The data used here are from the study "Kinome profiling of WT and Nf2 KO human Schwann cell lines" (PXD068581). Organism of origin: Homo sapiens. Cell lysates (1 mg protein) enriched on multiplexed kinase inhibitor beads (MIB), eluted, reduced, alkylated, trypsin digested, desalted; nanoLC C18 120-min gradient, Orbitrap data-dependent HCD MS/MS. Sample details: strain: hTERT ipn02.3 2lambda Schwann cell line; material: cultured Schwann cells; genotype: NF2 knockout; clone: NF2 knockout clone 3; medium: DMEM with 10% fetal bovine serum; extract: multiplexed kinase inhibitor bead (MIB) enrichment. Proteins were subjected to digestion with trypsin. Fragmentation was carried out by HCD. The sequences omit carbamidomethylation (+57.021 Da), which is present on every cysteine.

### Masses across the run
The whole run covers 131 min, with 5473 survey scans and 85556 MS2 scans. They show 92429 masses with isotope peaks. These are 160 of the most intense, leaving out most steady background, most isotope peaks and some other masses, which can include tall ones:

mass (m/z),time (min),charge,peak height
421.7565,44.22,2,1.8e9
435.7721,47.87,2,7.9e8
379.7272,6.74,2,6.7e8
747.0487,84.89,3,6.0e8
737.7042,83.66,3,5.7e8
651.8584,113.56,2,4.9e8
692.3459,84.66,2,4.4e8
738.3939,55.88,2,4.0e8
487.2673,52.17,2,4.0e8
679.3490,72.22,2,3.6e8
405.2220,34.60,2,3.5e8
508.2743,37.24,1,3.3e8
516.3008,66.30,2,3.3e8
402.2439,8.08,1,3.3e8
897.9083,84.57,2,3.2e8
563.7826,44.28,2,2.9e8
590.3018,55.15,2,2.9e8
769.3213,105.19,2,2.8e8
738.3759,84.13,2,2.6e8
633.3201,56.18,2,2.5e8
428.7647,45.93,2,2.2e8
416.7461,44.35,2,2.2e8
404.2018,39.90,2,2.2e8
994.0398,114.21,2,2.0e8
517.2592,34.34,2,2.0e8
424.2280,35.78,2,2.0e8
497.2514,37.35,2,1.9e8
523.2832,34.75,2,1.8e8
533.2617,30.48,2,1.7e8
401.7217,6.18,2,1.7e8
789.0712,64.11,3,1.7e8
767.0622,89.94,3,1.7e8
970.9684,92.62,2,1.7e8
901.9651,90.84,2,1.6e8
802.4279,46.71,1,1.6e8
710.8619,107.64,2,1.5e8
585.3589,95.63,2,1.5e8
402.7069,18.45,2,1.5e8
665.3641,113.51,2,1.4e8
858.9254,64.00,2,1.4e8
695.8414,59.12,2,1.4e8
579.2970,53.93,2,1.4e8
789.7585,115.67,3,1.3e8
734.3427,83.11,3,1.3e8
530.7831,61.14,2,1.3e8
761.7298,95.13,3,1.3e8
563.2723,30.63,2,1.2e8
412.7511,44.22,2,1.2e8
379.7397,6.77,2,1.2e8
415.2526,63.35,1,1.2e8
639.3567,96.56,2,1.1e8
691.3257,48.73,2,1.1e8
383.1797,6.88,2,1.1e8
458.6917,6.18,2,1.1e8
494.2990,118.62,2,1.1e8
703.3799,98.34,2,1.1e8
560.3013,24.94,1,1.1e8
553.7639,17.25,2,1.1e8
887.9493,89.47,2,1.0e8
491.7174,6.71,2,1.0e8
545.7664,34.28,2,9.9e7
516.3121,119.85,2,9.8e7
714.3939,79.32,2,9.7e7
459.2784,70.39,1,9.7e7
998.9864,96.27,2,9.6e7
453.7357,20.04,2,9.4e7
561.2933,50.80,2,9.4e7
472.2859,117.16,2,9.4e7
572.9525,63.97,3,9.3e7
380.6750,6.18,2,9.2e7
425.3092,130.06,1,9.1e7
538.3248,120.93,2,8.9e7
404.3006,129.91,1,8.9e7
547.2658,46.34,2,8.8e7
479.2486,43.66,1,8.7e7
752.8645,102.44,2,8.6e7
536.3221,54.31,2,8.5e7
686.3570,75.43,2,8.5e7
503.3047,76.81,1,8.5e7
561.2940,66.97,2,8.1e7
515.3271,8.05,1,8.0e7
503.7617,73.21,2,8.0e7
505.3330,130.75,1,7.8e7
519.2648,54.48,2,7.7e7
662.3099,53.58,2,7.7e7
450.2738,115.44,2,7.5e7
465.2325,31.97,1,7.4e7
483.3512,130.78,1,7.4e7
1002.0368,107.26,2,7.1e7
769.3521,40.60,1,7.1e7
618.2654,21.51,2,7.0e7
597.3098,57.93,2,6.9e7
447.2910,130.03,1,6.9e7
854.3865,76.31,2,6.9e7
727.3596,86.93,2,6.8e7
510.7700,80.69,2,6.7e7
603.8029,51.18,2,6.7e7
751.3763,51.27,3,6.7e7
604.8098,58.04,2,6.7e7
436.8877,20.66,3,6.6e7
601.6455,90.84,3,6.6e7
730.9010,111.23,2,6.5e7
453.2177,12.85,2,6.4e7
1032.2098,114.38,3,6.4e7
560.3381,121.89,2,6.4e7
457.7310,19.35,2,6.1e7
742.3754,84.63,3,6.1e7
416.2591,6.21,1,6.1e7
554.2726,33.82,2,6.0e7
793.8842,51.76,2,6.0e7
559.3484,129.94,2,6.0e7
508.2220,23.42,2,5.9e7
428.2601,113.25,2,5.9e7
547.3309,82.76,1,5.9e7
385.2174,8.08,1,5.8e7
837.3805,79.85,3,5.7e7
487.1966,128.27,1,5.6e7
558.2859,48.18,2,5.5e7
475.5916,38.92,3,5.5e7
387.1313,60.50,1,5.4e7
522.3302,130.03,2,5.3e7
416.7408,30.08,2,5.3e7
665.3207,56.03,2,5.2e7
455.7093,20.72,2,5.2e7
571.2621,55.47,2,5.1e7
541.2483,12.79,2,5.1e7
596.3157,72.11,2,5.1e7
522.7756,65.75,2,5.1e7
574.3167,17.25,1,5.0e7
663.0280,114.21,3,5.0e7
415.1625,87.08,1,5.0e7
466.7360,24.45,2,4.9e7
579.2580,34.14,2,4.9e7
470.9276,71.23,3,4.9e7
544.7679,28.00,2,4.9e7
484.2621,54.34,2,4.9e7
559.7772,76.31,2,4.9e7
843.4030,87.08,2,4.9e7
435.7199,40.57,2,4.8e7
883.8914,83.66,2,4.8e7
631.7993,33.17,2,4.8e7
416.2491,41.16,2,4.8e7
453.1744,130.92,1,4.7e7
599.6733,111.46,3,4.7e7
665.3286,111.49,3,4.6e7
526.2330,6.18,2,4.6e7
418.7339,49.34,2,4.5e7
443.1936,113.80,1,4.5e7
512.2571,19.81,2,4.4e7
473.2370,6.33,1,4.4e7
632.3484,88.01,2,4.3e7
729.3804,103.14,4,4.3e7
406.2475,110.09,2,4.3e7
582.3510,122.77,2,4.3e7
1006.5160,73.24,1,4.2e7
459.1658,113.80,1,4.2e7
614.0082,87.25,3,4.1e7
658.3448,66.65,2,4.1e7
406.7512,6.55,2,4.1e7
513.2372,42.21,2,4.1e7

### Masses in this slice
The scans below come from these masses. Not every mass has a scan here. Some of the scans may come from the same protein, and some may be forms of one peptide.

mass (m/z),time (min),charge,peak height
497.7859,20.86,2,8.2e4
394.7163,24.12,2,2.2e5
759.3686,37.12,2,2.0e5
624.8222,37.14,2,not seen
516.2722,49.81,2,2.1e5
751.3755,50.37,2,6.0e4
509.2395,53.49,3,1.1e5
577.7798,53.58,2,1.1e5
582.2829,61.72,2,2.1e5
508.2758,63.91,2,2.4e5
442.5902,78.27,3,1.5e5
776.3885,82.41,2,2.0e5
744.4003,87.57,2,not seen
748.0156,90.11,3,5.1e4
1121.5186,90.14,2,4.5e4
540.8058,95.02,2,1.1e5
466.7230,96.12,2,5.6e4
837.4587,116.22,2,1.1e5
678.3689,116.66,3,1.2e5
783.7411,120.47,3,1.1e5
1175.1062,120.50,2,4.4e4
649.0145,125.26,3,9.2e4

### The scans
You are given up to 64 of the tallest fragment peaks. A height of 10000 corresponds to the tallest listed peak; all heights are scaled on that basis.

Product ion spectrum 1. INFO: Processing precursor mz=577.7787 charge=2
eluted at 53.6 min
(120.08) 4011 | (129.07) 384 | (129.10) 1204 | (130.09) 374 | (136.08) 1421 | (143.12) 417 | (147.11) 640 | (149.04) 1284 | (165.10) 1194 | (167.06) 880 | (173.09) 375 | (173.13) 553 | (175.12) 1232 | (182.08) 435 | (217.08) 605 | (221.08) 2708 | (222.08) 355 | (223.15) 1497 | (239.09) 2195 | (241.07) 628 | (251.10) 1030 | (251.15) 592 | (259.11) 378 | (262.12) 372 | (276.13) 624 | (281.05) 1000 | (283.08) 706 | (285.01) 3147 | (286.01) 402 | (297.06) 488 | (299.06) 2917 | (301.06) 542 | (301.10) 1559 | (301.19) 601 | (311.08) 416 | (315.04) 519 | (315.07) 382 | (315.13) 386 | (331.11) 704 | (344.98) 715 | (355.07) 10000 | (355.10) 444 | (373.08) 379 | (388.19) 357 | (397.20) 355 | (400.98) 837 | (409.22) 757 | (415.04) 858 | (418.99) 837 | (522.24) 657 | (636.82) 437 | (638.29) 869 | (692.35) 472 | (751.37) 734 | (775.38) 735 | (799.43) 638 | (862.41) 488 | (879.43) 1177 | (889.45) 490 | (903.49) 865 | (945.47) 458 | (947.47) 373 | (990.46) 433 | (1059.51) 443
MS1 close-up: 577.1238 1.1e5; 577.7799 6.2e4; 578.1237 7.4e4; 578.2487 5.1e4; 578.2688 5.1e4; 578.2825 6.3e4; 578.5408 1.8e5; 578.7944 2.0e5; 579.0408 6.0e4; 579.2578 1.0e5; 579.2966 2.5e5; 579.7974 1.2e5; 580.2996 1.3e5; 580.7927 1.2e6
Top hit: FQQINDSFR
Reliability: fairly high
Source protein: Enhancer of mRNA-decapping protein 4 (EDC4, Q6P2E9)
Ions assigned: Imm-F 120.08, y1 175.12, b2-NH3 259.11, b2 276.13, y3 409.22, y5 638.29, y6 751.37, y7-NH3 862.41, y7 879.43, y8-NH3 990.46

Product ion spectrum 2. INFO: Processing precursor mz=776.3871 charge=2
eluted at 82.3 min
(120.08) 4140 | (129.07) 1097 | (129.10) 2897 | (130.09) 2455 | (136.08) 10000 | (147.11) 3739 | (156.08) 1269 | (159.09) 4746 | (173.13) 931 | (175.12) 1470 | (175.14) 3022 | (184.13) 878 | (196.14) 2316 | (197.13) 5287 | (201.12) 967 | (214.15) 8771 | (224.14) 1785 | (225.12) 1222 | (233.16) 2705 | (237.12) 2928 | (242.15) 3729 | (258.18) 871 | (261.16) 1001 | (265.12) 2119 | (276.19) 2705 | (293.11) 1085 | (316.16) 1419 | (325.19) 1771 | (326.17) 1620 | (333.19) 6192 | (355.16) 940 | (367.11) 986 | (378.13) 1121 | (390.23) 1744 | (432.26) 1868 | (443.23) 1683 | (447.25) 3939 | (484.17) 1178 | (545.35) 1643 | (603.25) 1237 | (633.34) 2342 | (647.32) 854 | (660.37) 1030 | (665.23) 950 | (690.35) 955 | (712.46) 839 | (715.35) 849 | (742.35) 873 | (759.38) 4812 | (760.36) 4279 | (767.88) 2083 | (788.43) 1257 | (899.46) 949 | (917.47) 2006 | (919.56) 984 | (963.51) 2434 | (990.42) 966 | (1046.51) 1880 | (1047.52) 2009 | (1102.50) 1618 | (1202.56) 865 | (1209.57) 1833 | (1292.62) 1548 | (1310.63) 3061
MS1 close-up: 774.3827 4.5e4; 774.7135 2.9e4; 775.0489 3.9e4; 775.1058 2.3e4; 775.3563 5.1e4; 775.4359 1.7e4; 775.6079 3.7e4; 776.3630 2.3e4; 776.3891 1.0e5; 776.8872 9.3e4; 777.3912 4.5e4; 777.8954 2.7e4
Top hit: QLTYEEQDLVWK
Reliability: high
Source protein: Phosphatidylinositol 3-kinase catalytic subunit type 3 (PIK3C3, Q8NEB9)
Ions assigned: y1-H2O 129.10, y1-NH3 130.09, Imm-Y 136.08, y1 147.11, Imm-W 159.09, a2 214.15, b2-H2O 224.14, b2-NH3 225.12, TY-CO internal 237.12, b2 242.15, TY internal 265.12, YE internal 293.11, y2-NH3 316.16, b3-H2O 325.19, b3-NH3 326.17, y2 333.19, y3 432.26, y4 545.35, y5 660.37, precursor-NH3^2 767.88, y6 788.43, y7-H2O 899.46, y7 917.47, y8 1046.51, y8 isotope 1047.52, b9-H2O 1102.50, b10-NH3 1202.56, y9 1209.57, y10-H2O 1292.62, y10 1310.63

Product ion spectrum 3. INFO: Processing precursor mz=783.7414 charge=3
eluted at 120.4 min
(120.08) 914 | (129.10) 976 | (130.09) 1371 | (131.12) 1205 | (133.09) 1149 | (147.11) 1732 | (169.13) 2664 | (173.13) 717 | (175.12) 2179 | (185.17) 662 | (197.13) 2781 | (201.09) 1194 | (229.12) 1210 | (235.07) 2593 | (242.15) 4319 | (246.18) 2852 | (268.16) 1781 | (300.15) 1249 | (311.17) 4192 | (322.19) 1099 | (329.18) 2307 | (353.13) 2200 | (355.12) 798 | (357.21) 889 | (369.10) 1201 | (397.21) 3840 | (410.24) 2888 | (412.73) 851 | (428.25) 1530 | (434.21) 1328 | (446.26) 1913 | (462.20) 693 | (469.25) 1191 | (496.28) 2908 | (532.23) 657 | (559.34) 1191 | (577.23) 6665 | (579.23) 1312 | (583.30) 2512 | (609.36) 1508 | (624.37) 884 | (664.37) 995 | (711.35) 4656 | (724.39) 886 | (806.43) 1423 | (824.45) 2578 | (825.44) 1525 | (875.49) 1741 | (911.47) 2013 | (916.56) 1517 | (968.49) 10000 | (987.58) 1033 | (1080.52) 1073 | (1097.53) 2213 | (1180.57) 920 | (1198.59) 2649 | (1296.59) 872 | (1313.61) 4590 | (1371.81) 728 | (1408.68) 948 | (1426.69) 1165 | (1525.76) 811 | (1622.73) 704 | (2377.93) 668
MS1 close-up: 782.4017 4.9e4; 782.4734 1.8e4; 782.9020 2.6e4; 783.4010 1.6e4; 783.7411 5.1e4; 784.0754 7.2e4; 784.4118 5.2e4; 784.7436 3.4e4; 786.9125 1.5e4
Top hit: IQSVPVAEVLDTEGSIQNFFR
Reliability: high
Source protein: Phosphatidylinositol 3-kinase catalytic subunit type 3 (PIK3C3, Q8NEB9)
Ions assigned: Imm-F 120.08, VP-CO internal 169.13, y1 175.12, VP internal 197.13, AE internal 201.09, EV internal 229.12, b2 242.15, PVA internal 268.16, VAE internal 300.15, b3-H2O 311.17, y2 322.19, b3 329.18, PVAE internal 397.21, b4-H2O 410.24, y6^2 412.73, b4 428.25, y3 469.25, PVAEV internal 496.28, y4 583.30, PVAEVL internal 609.36, b6 624.37, y5 711.35, b8-H2O 806.43, b8 824.45, y7 911.47, y8 968.49, y9-NH3 1080.52, y9 1097.53, y10-H2O 1180.57, y10 1198.59, y11-NH3 1296.59, y11 1313.61, y12-H2O 1408.68, y12 1426.69, b15 1525.76

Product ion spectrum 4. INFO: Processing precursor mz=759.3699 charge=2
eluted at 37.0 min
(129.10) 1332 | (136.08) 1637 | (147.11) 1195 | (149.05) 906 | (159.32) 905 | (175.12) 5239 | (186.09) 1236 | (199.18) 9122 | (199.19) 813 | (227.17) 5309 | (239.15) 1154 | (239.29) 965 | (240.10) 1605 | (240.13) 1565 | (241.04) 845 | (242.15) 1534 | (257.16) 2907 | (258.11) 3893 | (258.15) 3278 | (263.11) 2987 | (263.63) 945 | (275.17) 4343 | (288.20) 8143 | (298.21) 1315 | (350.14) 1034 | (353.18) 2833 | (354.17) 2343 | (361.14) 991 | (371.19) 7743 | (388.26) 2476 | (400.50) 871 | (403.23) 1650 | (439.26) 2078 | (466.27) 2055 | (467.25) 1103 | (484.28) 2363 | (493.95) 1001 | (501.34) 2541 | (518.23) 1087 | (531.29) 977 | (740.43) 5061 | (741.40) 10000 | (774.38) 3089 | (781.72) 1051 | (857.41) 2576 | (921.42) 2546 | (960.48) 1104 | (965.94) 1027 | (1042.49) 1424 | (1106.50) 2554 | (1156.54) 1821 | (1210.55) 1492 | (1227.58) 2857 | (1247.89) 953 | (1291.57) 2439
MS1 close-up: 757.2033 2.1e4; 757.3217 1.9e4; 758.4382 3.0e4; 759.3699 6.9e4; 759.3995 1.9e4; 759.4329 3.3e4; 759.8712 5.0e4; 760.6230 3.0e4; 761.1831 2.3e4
Top hit: ILANGQM(ox)NEQDIR
Reliability: high
Source protein: Dual specificity mitogen-activated protein kinase kinase 5 (MAP2K5, Q13163)
Ions assigned: y1 175.12, a2 199.18, b2 227.17, y2 288.20, b3 298.21, y3 403.23, y4 531.29, y6 774.38, y7-CH4SO 857.41, y7 921.42, y9-CH4SO 1042.49, y9 1106.50, y10-CH4SO 1156.54, y11-CH4SO 1227.58, y11 1291.57

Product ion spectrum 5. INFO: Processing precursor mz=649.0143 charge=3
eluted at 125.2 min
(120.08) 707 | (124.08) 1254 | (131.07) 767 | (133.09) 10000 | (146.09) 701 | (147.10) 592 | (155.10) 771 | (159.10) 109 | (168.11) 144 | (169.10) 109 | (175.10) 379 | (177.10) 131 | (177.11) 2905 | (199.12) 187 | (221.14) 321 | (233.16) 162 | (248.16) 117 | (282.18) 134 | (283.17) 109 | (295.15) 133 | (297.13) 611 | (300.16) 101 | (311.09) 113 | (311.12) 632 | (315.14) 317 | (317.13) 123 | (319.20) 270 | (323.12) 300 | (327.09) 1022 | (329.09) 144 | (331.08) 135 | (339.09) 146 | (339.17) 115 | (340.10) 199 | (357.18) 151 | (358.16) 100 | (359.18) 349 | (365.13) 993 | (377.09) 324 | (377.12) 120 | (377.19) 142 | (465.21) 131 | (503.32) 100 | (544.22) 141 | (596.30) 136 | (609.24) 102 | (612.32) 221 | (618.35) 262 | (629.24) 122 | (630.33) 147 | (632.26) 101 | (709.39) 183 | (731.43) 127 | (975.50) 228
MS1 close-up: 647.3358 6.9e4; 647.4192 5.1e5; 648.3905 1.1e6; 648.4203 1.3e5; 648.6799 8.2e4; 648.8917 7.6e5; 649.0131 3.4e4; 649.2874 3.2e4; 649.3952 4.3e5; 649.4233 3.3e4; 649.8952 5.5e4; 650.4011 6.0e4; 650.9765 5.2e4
Top hit: no confident match

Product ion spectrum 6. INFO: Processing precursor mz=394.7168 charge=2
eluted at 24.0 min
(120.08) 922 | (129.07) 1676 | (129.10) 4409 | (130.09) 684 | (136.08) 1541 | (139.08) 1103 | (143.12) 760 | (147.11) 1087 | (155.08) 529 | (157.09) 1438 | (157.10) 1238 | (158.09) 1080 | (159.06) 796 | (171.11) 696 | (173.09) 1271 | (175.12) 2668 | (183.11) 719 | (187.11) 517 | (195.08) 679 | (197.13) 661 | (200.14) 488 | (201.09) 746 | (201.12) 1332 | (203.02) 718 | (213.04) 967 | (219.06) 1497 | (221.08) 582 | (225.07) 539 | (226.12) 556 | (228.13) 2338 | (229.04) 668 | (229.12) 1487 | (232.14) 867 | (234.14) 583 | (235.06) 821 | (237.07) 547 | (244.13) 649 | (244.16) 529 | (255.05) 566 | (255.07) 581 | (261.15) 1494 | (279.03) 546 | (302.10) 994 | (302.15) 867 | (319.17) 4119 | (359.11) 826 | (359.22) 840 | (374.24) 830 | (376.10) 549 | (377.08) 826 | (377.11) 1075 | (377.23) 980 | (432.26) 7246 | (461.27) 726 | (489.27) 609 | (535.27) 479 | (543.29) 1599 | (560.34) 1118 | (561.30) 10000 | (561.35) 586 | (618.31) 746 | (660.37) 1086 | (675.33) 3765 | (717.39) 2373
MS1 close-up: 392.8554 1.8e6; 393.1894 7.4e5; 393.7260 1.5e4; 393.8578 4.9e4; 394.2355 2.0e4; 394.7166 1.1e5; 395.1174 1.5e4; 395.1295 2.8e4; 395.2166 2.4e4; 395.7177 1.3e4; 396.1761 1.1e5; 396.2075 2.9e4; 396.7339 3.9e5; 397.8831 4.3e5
Top hit: QVEGVTR
Reliability: fairly high
Source protein: Ninein (NIN, Q8N4C6)
Ions assigned: y1-NH3 158.09, y1 175.12, a2 200.14, b2 228.13, y4 432.26, y5-H2O 543.29, y5 561.30, y6 660.37
Another precursor seems to contribute: LGEDLNK (2+, m/z 394.71): y1 147.11, b2 171.11, y2 261.15, y3 374.24, y4 489.27, y5 618.31, y6 675.33

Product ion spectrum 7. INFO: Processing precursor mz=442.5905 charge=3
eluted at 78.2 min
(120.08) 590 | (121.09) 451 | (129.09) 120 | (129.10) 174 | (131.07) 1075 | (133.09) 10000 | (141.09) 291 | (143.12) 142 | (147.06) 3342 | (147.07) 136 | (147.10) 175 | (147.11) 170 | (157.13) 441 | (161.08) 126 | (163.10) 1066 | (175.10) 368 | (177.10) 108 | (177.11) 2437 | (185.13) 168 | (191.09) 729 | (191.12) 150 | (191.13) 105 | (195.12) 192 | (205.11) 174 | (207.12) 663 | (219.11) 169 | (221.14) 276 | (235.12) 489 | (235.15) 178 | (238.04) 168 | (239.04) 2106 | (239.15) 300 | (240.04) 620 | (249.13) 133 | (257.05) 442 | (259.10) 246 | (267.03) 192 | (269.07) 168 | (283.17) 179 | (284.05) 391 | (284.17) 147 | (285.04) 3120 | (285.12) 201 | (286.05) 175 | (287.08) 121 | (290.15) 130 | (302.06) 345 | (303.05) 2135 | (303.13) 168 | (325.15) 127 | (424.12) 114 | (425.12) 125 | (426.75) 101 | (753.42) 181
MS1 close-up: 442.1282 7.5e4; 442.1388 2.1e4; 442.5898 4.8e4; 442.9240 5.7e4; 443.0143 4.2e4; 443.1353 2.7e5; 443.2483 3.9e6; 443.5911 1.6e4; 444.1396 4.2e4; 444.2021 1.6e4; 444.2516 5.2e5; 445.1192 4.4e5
Top hit: ALFAAVVEQIHK
Reliability: low
Source protein: Phosphatidylinositol 3-kinase catalytic subunit type 3 (PIK3C3, Q8NEB9), if the peptide is right
Ions assigned: Imm-F 120.08, y1-H2O 129.10, y1 147.11, a2 157.13, b2 185.13, y2 284.17, y7^2 426.75, y6 753.42

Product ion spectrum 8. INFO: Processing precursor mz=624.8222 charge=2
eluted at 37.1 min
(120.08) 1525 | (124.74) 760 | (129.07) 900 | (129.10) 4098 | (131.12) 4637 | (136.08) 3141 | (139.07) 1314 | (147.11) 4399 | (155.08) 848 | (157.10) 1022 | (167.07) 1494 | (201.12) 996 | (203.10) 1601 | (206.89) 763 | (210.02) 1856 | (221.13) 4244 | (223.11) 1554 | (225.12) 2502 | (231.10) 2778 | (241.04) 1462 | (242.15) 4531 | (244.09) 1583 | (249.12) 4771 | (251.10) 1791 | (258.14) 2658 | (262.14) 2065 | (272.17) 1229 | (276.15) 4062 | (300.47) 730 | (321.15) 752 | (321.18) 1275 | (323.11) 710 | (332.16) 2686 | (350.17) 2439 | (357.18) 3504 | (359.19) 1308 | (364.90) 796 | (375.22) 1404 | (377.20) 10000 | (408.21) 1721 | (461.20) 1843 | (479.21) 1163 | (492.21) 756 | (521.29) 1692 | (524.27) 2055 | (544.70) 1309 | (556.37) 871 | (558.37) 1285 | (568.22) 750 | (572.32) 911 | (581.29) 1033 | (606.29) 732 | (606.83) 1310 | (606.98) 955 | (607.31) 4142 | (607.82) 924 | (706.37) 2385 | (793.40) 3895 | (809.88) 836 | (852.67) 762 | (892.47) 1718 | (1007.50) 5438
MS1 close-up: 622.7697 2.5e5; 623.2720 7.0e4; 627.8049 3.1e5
Top hit: LQDVSGQLSSSK
Reliability: high
Source protein: Bromodomain-containing protein 3 (BRD3, Q15059)
Ions assigned: y1-H2O 129.10, y1 147.11, b2-NH3 225.12, b2 242.15, y3 321.18, b3 357.18, y4 408.21, y5 521.29, y7 706.37, y8 793.40, y9 892.47, y10 1007.50

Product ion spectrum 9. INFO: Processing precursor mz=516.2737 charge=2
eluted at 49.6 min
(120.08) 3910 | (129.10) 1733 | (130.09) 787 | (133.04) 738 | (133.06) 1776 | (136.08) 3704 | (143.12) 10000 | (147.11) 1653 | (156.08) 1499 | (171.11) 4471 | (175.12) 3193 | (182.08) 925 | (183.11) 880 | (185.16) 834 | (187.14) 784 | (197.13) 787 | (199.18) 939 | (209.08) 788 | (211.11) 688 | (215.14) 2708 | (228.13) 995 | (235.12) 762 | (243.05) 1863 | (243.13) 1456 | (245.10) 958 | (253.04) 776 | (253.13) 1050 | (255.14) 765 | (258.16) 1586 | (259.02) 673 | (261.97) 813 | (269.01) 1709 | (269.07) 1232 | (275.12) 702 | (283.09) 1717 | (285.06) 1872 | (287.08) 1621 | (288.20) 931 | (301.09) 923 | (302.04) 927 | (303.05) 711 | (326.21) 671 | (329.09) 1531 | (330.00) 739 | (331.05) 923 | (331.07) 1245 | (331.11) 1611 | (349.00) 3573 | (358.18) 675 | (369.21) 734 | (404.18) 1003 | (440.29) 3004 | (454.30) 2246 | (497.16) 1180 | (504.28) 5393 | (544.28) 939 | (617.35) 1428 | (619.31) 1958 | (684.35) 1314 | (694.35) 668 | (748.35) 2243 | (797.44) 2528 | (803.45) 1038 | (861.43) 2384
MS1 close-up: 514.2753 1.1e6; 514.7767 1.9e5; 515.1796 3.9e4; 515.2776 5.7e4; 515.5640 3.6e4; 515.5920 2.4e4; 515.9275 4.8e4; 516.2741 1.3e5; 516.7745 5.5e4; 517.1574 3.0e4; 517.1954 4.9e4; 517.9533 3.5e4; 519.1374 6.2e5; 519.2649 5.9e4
Top hit: AVLEDPM(ox)LK
Reliability: high
Source protein: Phosphatidylinositol 3-kinase catalytic subunit type 3 (PIK3C3, Q8NEB9)
Ions assigned: y1-H2O 129.10, y1-NH3 130.09, a2 143.12, y1 147.11, b2 171.11, PM(ox)L internal 358.18, y4-CH4SO 440.29, y4 504.28, y5 619.31, y6-CH4SO 684.35, y6 748.35, y7-CH4SO 797.44, y7 861.43

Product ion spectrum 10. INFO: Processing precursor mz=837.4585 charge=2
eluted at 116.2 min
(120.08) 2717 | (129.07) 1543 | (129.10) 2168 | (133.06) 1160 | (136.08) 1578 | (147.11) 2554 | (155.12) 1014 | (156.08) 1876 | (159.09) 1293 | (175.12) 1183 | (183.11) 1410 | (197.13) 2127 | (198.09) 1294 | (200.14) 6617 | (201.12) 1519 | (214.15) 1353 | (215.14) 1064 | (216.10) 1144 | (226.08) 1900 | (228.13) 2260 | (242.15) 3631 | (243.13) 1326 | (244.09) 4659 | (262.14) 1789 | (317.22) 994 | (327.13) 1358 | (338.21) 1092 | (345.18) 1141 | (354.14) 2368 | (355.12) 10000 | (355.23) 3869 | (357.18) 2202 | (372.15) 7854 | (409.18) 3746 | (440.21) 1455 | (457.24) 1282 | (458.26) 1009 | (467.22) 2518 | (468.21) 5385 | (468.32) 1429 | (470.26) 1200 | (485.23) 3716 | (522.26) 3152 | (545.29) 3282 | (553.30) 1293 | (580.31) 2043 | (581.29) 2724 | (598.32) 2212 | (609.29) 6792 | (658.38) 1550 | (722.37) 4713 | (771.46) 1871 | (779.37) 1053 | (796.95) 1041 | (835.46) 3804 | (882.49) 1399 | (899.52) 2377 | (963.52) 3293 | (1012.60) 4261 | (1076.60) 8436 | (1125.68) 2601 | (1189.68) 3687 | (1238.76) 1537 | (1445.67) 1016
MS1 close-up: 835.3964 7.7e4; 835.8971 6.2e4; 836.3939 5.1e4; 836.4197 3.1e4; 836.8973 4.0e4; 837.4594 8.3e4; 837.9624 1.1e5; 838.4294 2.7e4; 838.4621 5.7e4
Top hit: QDQLILQIISLM(ox)DK
Reliability: high
Source protein: Phosphatidylinositol 3-kinase catalytic subunit type 3 (PIK3C3, Q8NEB9)
Ions assigned: y1-H2O 129.10, y1 147.11, IS-H2O internal 183.11, IS internal 201.12, QL-CO internal 214.15, a2 216.10, b2-H2O 226.08, QL internal 242.15, b2 244.09, y2 262.14, y3-CH4SO 345.18, b3-H2O 354.14, b3-NH3 355.12, QLI internal 355.23, DQL internal 357.18, b3 372.15, y3 409.18, a4 457.24, y4-CH4SO 458.26, b4-H2O 467.22, b4-NH3 468.21, QLIL internal 468.32, DQLI internal 470.26, b4 485.23, y4 522.26, y5-CH4SO 545.29, b5-H2O 580.31, b5-NH3 581.29, b5 598.32, y5 609.29, y6-CH4SO 658.38, y6 722.37, y7-CH4SO 771.46, y7 835.46, y8-CH4SO 899.52, y8 963.52, y9-CH4SO 1012.60, y9 1076.60, y10-CH4SO 1125.68, y10 1189.68, y11-CH4SO 1238.76

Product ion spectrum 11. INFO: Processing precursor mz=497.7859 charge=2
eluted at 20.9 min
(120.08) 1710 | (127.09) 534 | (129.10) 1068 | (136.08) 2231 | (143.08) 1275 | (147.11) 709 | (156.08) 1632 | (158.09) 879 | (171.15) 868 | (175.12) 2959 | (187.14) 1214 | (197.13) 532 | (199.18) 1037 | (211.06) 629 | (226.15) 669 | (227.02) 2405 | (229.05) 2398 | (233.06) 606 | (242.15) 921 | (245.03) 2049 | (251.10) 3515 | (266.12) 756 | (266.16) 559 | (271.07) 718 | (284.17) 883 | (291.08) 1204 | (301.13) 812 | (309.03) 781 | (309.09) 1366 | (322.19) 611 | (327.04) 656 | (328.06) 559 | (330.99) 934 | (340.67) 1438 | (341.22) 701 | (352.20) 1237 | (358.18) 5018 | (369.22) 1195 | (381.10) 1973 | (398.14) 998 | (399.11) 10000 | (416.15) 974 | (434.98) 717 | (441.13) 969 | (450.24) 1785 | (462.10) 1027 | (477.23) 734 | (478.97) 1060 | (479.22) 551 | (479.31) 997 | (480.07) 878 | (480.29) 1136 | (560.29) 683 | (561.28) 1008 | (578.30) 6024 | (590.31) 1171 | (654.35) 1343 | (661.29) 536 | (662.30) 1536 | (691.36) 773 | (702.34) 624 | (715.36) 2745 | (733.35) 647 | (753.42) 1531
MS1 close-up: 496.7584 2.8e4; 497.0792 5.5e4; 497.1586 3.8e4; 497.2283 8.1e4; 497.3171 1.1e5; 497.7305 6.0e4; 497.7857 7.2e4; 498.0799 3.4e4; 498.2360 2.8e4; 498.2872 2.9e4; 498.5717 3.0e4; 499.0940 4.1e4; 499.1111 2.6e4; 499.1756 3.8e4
Top hit: AAVVEQIHK
Reliability: medium
Source protein: Phosphatidylinositol 3-kinase catalytic subunit type 3 (PIK3C3, Q8NEB9), if the peptide is right
Ions assigned: y1-H2O 129.10, b2 143.08, y1 147.11, b3 242.15, y2-H2O 266.16, y2 284.17, b4 341.22, y5 654.35, y6 753.42

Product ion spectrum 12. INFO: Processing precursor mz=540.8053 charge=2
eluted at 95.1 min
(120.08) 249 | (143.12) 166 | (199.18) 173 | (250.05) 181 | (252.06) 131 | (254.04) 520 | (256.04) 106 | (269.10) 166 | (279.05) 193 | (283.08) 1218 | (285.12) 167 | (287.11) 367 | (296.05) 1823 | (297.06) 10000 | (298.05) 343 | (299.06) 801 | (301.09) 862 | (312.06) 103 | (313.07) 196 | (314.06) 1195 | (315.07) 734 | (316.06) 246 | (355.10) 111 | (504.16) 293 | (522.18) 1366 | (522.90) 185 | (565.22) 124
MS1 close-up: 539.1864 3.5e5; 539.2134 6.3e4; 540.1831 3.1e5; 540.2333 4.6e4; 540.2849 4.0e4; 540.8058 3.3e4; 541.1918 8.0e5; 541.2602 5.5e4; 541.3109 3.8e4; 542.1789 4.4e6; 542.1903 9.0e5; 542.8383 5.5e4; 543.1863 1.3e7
Top hit: GLTYLWSLK
Reliability: low
Source protein: Dual specificity mitogen-activated protein kinase kinase 5 (MAP2K5, Q13163), if the peptide is right
Ions assigned: a2 143.12

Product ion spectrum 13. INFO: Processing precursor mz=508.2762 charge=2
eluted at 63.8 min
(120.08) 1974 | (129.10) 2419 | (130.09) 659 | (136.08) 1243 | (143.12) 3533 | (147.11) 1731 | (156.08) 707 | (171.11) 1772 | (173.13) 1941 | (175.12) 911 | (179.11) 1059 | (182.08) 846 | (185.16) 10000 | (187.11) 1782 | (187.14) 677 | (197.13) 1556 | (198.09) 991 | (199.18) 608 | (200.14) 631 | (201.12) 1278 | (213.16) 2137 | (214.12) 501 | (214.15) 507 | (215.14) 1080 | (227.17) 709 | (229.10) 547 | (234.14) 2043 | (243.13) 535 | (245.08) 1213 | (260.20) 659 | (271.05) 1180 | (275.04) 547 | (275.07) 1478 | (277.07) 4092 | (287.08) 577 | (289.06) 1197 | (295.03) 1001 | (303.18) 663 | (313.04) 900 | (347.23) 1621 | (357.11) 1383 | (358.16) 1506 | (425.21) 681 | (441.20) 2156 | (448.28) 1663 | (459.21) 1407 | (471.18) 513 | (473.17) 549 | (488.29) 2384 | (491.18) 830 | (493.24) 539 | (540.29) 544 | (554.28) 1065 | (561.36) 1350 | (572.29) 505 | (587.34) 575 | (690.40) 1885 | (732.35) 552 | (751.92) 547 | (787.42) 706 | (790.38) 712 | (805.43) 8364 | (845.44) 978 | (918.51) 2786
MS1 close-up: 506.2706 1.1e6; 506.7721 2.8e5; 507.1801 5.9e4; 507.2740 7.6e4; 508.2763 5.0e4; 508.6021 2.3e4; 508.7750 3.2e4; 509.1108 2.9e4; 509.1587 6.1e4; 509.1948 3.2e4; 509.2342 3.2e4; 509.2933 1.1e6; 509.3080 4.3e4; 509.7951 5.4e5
Against scan 9, the neutral mass is about 15.99 Da lighter. Shared peaks include scan 9's b2 and y1. Shifted by that mass: that scan's y4 to 488.29, y6 to 732.35, y7 to 845.44.
Top hit: AVLEDPMLK
Reliability: fairly high
Source protein: Phosphatidylinositol 3-kinase catalytic subunit type 3 (PIK3C3, Q8NEB9)
Ions assigned: y1-H2O 129.10, y1-NH3 130.09, a2 143.12, y1 147.11, b2 171.11, y2 260.20, y4 488.29, y6 732.35, y7 845.44

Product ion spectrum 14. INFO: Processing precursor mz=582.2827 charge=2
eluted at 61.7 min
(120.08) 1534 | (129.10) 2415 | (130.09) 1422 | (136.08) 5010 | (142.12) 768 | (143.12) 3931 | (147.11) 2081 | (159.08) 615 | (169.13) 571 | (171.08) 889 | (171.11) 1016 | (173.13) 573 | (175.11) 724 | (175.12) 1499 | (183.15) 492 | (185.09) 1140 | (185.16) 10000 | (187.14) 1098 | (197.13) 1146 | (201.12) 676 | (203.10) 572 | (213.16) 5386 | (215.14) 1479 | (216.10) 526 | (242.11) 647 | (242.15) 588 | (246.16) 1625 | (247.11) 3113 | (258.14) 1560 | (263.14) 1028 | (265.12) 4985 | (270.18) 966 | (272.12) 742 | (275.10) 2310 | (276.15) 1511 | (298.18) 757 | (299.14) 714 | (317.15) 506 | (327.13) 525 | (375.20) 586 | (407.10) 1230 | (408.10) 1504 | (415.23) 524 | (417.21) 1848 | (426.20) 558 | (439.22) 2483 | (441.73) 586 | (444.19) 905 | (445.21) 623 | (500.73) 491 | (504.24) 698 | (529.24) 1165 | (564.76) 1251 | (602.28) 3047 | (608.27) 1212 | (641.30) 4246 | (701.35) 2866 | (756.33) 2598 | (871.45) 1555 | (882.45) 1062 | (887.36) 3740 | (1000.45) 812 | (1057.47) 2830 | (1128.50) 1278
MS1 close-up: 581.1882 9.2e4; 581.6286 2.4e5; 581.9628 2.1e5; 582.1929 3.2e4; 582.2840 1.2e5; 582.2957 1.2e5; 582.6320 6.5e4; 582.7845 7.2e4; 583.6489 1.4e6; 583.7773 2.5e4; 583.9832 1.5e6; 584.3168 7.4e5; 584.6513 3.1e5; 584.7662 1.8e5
Top hit: EYGIVYYEK
Reliability: high
Source protein: Phosphatidylinositol 3-kinase catalytic subunit type 3 (PIK3C3, Q8NEB9)
Ions assigned: y1-H2O 129.10, y1-NH3 130.09, Imm-Y 136.08, y1 147.11, y2-H2O 258.14, a2 265.12, GIV internal 270.18, b2-H2O 275.10, y2 276.15, VYY internal 426.20, y3 439.22, b4-H2O 445.21, y4 602.28, y5 701.35, y7 871.45

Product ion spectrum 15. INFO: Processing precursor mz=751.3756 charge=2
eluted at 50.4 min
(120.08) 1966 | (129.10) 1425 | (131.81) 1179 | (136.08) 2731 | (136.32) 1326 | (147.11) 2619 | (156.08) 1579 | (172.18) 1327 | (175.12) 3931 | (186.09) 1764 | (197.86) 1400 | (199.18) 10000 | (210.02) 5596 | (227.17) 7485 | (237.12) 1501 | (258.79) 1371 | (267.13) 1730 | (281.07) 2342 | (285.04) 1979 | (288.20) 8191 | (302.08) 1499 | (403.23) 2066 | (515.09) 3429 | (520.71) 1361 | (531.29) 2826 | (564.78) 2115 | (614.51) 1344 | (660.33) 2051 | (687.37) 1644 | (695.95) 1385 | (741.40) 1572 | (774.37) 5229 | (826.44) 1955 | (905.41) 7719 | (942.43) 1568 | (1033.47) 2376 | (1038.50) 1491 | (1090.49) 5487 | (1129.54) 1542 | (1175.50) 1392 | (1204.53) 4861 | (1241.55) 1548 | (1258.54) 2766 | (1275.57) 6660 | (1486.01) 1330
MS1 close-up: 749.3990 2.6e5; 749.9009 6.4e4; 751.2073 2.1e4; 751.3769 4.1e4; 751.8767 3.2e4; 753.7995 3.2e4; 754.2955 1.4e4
Against scan 4, this peptide measures about 15.99 Da lighter. The peaks in common include scan 4's b2, y1, y2, y3, y4 and y6. Shifted by that mass: that scan's y7 to 905.41, y9 to 1090.49, y11 to 1275.57.
Top hit: ILANGQMNEQDIR
Reliability: high
Source protein: Dual specificity mitogen-activated protein kinase kinase 5 (MAP2K5, Q13163)
Ions assigned: y1 175.12, AN internal 186.09, a2 199.18, b2 227.17, y2 288.20, y3 403.23, y4 531.29, y5 660.33, y6 774.37, y7 905.41, y8 1033.47, y9 1090.49, y10 1204.53, y11-NH3 1258.54, y11 1275.57

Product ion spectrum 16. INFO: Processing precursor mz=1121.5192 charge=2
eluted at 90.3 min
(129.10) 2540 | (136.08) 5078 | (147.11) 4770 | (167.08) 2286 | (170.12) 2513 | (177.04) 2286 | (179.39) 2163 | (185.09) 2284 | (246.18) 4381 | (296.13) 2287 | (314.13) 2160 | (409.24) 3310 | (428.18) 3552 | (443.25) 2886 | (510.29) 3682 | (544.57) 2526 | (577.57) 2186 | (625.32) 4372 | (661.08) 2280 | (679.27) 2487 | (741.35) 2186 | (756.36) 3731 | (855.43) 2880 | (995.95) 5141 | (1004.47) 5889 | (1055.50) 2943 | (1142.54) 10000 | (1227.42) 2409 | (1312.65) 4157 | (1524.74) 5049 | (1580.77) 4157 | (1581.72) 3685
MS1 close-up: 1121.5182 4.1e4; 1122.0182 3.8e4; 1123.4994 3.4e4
Top hit: YAPSENGPNGISAEVMDTYVK
Reliability: high
Source protein: Phosphatidylinositol 3-kinase catalytic subunit type 3 (PIK3C3, Q8NEB9)
Ions assigned: y1-H2O 129.10, Imm-Y 136.08, y1 147.11, PS-H2O internal 167.08, PS internal 185.09, y2 246.18, PSE-H2O internal 296.13, PSE internal 314.13, y3 409.24, PSEN internal 428.18, y4 510.29, y5 625.32, y6 756.36, y7 855.43, y19-NH3^2 995.95, y19^2 1004.47, y9 1055.50, y10 1142.54, y12 1312.65, y15 1580.77

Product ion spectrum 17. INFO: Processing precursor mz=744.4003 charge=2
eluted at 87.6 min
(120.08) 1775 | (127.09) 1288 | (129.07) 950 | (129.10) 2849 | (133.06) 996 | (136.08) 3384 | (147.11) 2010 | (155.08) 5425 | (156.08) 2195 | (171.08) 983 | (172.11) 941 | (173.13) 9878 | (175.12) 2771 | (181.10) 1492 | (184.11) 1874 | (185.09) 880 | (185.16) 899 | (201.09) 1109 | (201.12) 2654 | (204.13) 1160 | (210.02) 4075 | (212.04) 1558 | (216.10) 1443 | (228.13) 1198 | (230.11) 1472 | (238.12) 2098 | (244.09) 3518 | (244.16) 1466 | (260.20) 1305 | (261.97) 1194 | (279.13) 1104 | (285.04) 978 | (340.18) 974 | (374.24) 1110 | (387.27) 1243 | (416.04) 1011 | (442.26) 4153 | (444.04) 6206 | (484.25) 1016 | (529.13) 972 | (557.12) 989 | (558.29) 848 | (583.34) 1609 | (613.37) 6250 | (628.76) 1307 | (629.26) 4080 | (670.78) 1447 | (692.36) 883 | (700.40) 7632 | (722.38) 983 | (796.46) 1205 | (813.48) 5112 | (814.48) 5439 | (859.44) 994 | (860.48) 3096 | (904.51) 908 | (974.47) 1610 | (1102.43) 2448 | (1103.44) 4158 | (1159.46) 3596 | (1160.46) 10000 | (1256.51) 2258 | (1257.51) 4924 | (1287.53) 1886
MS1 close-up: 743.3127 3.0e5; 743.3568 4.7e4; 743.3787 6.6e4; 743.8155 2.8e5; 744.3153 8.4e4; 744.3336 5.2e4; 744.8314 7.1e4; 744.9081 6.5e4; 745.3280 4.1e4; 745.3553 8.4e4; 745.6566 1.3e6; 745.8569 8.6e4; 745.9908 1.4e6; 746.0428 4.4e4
Top hit: DQLNIIVSYPPTK
Reliability: fairly high
Source protein: Phosphatidylinositol 3-kinase catalytic subunit type 3 (PIK3C3, Q8NEB9)
Ions assigned: y1-H2O 129.10, Imm-Y 136.08, y1 147.11, a2 216.10, b2 244.09, y4 442.26, y6 692.36, b7 796.46, y8 904.51

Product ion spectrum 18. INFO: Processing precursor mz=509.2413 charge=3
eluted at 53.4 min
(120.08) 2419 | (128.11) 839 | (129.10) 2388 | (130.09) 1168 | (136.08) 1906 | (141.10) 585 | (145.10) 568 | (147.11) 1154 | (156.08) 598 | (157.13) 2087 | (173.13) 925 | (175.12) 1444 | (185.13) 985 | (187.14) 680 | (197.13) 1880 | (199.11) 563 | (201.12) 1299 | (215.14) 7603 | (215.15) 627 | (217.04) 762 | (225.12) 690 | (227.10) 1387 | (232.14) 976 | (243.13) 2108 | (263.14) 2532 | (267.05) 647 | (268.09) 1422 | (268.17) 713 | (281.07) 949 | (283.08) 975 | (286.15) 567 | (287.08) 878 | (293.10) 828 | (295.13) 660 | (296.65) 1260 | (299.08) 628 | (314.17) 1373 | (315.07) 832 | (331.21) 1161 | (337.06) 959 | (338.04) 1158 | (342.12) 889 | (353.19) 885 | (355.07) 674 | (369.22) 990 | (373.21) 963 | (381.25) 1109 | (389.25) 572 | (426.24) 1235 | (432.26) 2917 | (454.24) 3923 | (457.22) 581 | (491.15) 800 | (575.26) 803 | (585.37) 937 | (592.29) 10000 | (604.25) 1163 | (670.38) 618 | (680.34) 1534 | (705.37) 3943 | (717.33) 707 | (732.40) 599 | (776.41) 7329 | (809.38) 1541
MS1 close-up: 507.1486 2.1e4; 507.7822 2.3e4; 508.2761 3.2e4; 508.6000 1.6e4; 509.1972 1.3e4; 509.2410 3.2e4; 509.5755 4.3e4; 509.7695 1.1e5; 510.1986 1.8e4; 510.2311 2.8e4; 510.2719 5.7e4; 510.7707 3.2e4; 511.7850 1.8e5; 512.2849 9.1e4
Top hit: ERPAPEELM(ox)GHPF
Reliability: high
Source protein: Dual specificity mitogen-activated protein kinase kinase 5 (MAP2K5, Q13163)
Ions assigned: Imm-F 120.08, y2 263.14, b2 286.15, a4 426.24, b4 454.24, y4 457.22, y5 604.25, b6 680.34, y6 717.33, b7 809.38

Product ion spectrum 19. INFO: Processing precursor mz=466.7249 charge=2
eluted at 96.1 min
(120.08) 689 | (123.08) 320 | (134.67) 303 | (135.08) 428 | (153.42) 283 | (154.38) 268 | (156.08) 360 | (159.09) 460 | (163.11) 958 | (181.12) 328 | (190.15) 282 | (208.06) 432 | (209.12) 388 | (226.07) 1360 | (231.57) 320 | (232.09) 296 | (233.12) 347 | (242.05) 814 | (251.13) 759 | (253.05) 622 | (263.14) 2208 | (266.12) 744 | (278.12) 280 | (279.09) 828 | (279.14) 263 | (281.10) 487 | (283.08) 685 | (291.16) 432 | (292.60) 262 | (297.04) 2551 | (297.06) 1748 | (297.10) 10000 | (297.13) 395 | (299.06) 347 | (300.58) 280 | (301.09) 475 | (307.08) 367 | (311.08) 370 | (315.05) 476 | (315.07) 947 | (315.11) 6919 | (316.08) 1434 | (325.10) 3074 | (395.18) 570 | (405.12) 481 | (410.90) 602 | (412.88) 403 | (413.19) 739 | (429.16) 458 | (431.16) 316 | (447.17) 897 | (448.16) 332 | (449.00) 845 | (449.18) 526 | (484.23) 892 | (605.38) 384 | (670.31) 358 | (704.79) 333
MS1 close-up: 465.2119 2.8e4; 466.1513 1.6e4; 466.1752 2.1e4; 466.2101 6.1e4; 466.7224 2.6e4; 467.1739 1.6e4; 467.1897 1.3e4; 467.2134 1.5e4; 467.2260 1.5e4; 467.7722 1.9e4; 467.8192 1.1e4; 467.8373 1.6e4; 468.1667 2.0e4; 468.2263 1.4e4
Top hit: HQFAWPF
Reliability: low
Source protein: Bromodomain-containing protein 3 (BRD3, Q15059) (or a close relative), if the peptide is right
Ions assigned: Imm-F 120.08, Imm-W 159.09, y2 263.14, b2 266.12, b3-H2O 395.18, b3 413.19, b4 484.23, b5 670.31

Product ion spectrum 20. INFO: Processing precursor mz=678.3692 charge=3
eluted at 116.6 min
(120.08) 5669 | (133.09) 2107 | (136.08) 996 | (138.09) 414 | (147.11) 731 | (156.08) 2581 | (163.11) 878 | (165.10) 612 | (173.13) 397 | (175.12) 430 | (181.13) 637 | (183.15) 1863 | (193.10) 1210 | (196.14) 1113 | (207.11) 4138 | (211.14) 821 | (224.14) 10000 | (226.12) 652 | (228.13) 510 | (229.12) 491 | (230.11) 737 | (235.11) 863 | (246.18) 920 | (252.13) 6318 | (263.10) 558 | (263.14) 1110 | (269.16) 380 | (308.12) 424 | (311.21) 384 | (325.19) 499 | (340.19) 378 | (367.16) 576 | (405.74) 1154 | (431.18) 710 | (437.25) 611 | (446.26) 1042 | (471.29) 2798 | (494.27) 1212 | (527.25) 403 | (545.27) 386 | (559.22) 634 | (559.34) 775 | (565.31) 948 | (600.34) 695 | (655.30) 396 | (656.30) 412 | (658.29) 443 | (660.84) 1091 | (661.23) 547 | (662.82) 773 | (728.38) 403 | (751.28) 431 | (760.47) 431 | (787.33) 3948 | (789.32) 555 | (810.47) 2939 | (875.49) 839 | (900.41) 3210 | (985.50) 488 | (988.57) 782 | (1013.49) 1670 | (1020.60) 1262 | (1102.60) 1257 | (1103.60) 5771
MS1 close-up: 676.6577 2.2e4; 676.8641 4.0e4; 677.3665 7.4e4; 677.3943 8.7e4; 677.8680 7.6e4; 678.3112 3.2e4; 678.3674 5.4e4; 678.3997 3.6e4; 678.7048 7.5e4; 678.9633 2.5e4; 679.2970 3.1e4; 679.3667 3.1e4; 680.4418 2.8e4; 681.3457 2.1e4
Top hit: M(ox)NLSD(-h2o)VELIPLPLEPQVK
Reliability: low
Other possibilities: M(ox)NLS(-h2o)DVELIPLPLEPQVK [very low]; M(ox)NLSDVE(-h2o)LIPLPLEPQVK [very low]
The peaks do not settle the modification site.
Source protein: Phosphatidylinositol 3-kinase catalytic subunit type 3 (PIK3C3, Q8NEB9)
Ions assigned, taking the likeliest candidate: y1 147.11, y2 246.18, PQV internal 325.19, PLE internal 340.19, y7^2 405.74, y4 471.29, b5 559.22, y5 600.34, b6 658.29, b7 787.33, y7 810.47, b8 900.41, a9 985.50, b9 1013.49, y9 1020.60

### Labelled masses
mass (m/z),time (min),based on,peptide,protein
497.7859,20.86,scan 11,AAVVEQIHK (uncertain),"PIK3C3, if the peptide is right"
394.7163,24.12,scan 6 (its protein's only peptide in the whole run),QVEGVTR,NIN (rests on one peptide)
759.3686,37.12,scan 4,ILANGQM(ox)NEQDIR,MAP2K5
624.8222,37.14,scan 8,LQDVSGQLSSSK,BRD3
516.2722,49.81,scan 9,AVLEDPM(ox)LK,PIK3C3
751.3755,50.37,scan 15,ILANGQMNEQDIR,MAP2K5
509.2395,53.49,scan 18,ERPAPEELM(ox)GHPF,MAP2K5
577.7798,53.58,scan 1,FQQINDSFR,EDC4
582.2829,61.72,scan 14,EYGIVYYEK,PIK3C3
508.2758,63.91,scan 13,AVLEDPMLK,PIK3C3
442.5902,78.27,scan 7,ALFAAVVEQIHK (uncertain),"PIK3C3, if the peptide is right"
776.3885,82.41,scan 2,QLTYEEQDLVWK,PIK3C3
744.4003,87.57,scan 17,DQLNIIVSYPPTK,PIK3C3
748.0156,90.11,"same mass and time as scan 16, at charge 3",YAPSENGPNGISAEVMDTYVK,PIK3C3
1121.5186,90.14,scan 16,YAPSENGPNGISAEVMDTYVK,PIK3C3
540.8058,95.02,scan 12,GLTYLWSLK (uncertain),"MAP2K5, if the peptide is right"
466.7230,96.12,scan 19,HQFAWPF (uncertain),"BRD3 (or a close relative), if the peptide is right"
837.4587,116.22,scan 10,QDQLILQIISLM(ox)DK,PIK3C3
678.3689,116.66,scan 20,M(ox)NLSD(-h2o)VELIPLPLEPQVK (site uncertain),PIK3C3
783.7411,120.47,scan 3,IQSVPVAEVLDTEGSIQNFFR,PIK3C3
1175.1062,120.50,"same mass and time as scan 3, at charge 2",IQSVPVAEVLDTEGSIQNFFR,PIK3C3
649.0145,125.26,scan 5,not assigned,-

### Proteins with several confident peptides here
- Scans 2, 3, 9, 10, 13, 14, 16, 17 and 20: 8 peptides of Phosphatidylinositol 3-kinase catalytic subunit type 3 (PIK3C3, Q8NEB9). These scans cover residues 37-45, 230-238, 294-318, 583-600, 643-656, 685-705 and 707-727 of its 887 residues. Scans 7 and 11 may belong here too.
- Scans 4, 15 and 18: 2 peptides of Dual specificity mitogen-activated protein kinase kinase 5 (MAP2K5, Q13163). These scans cover residues 155-167 and 406-418 of its 448 residues. Scan 12 may belong here too.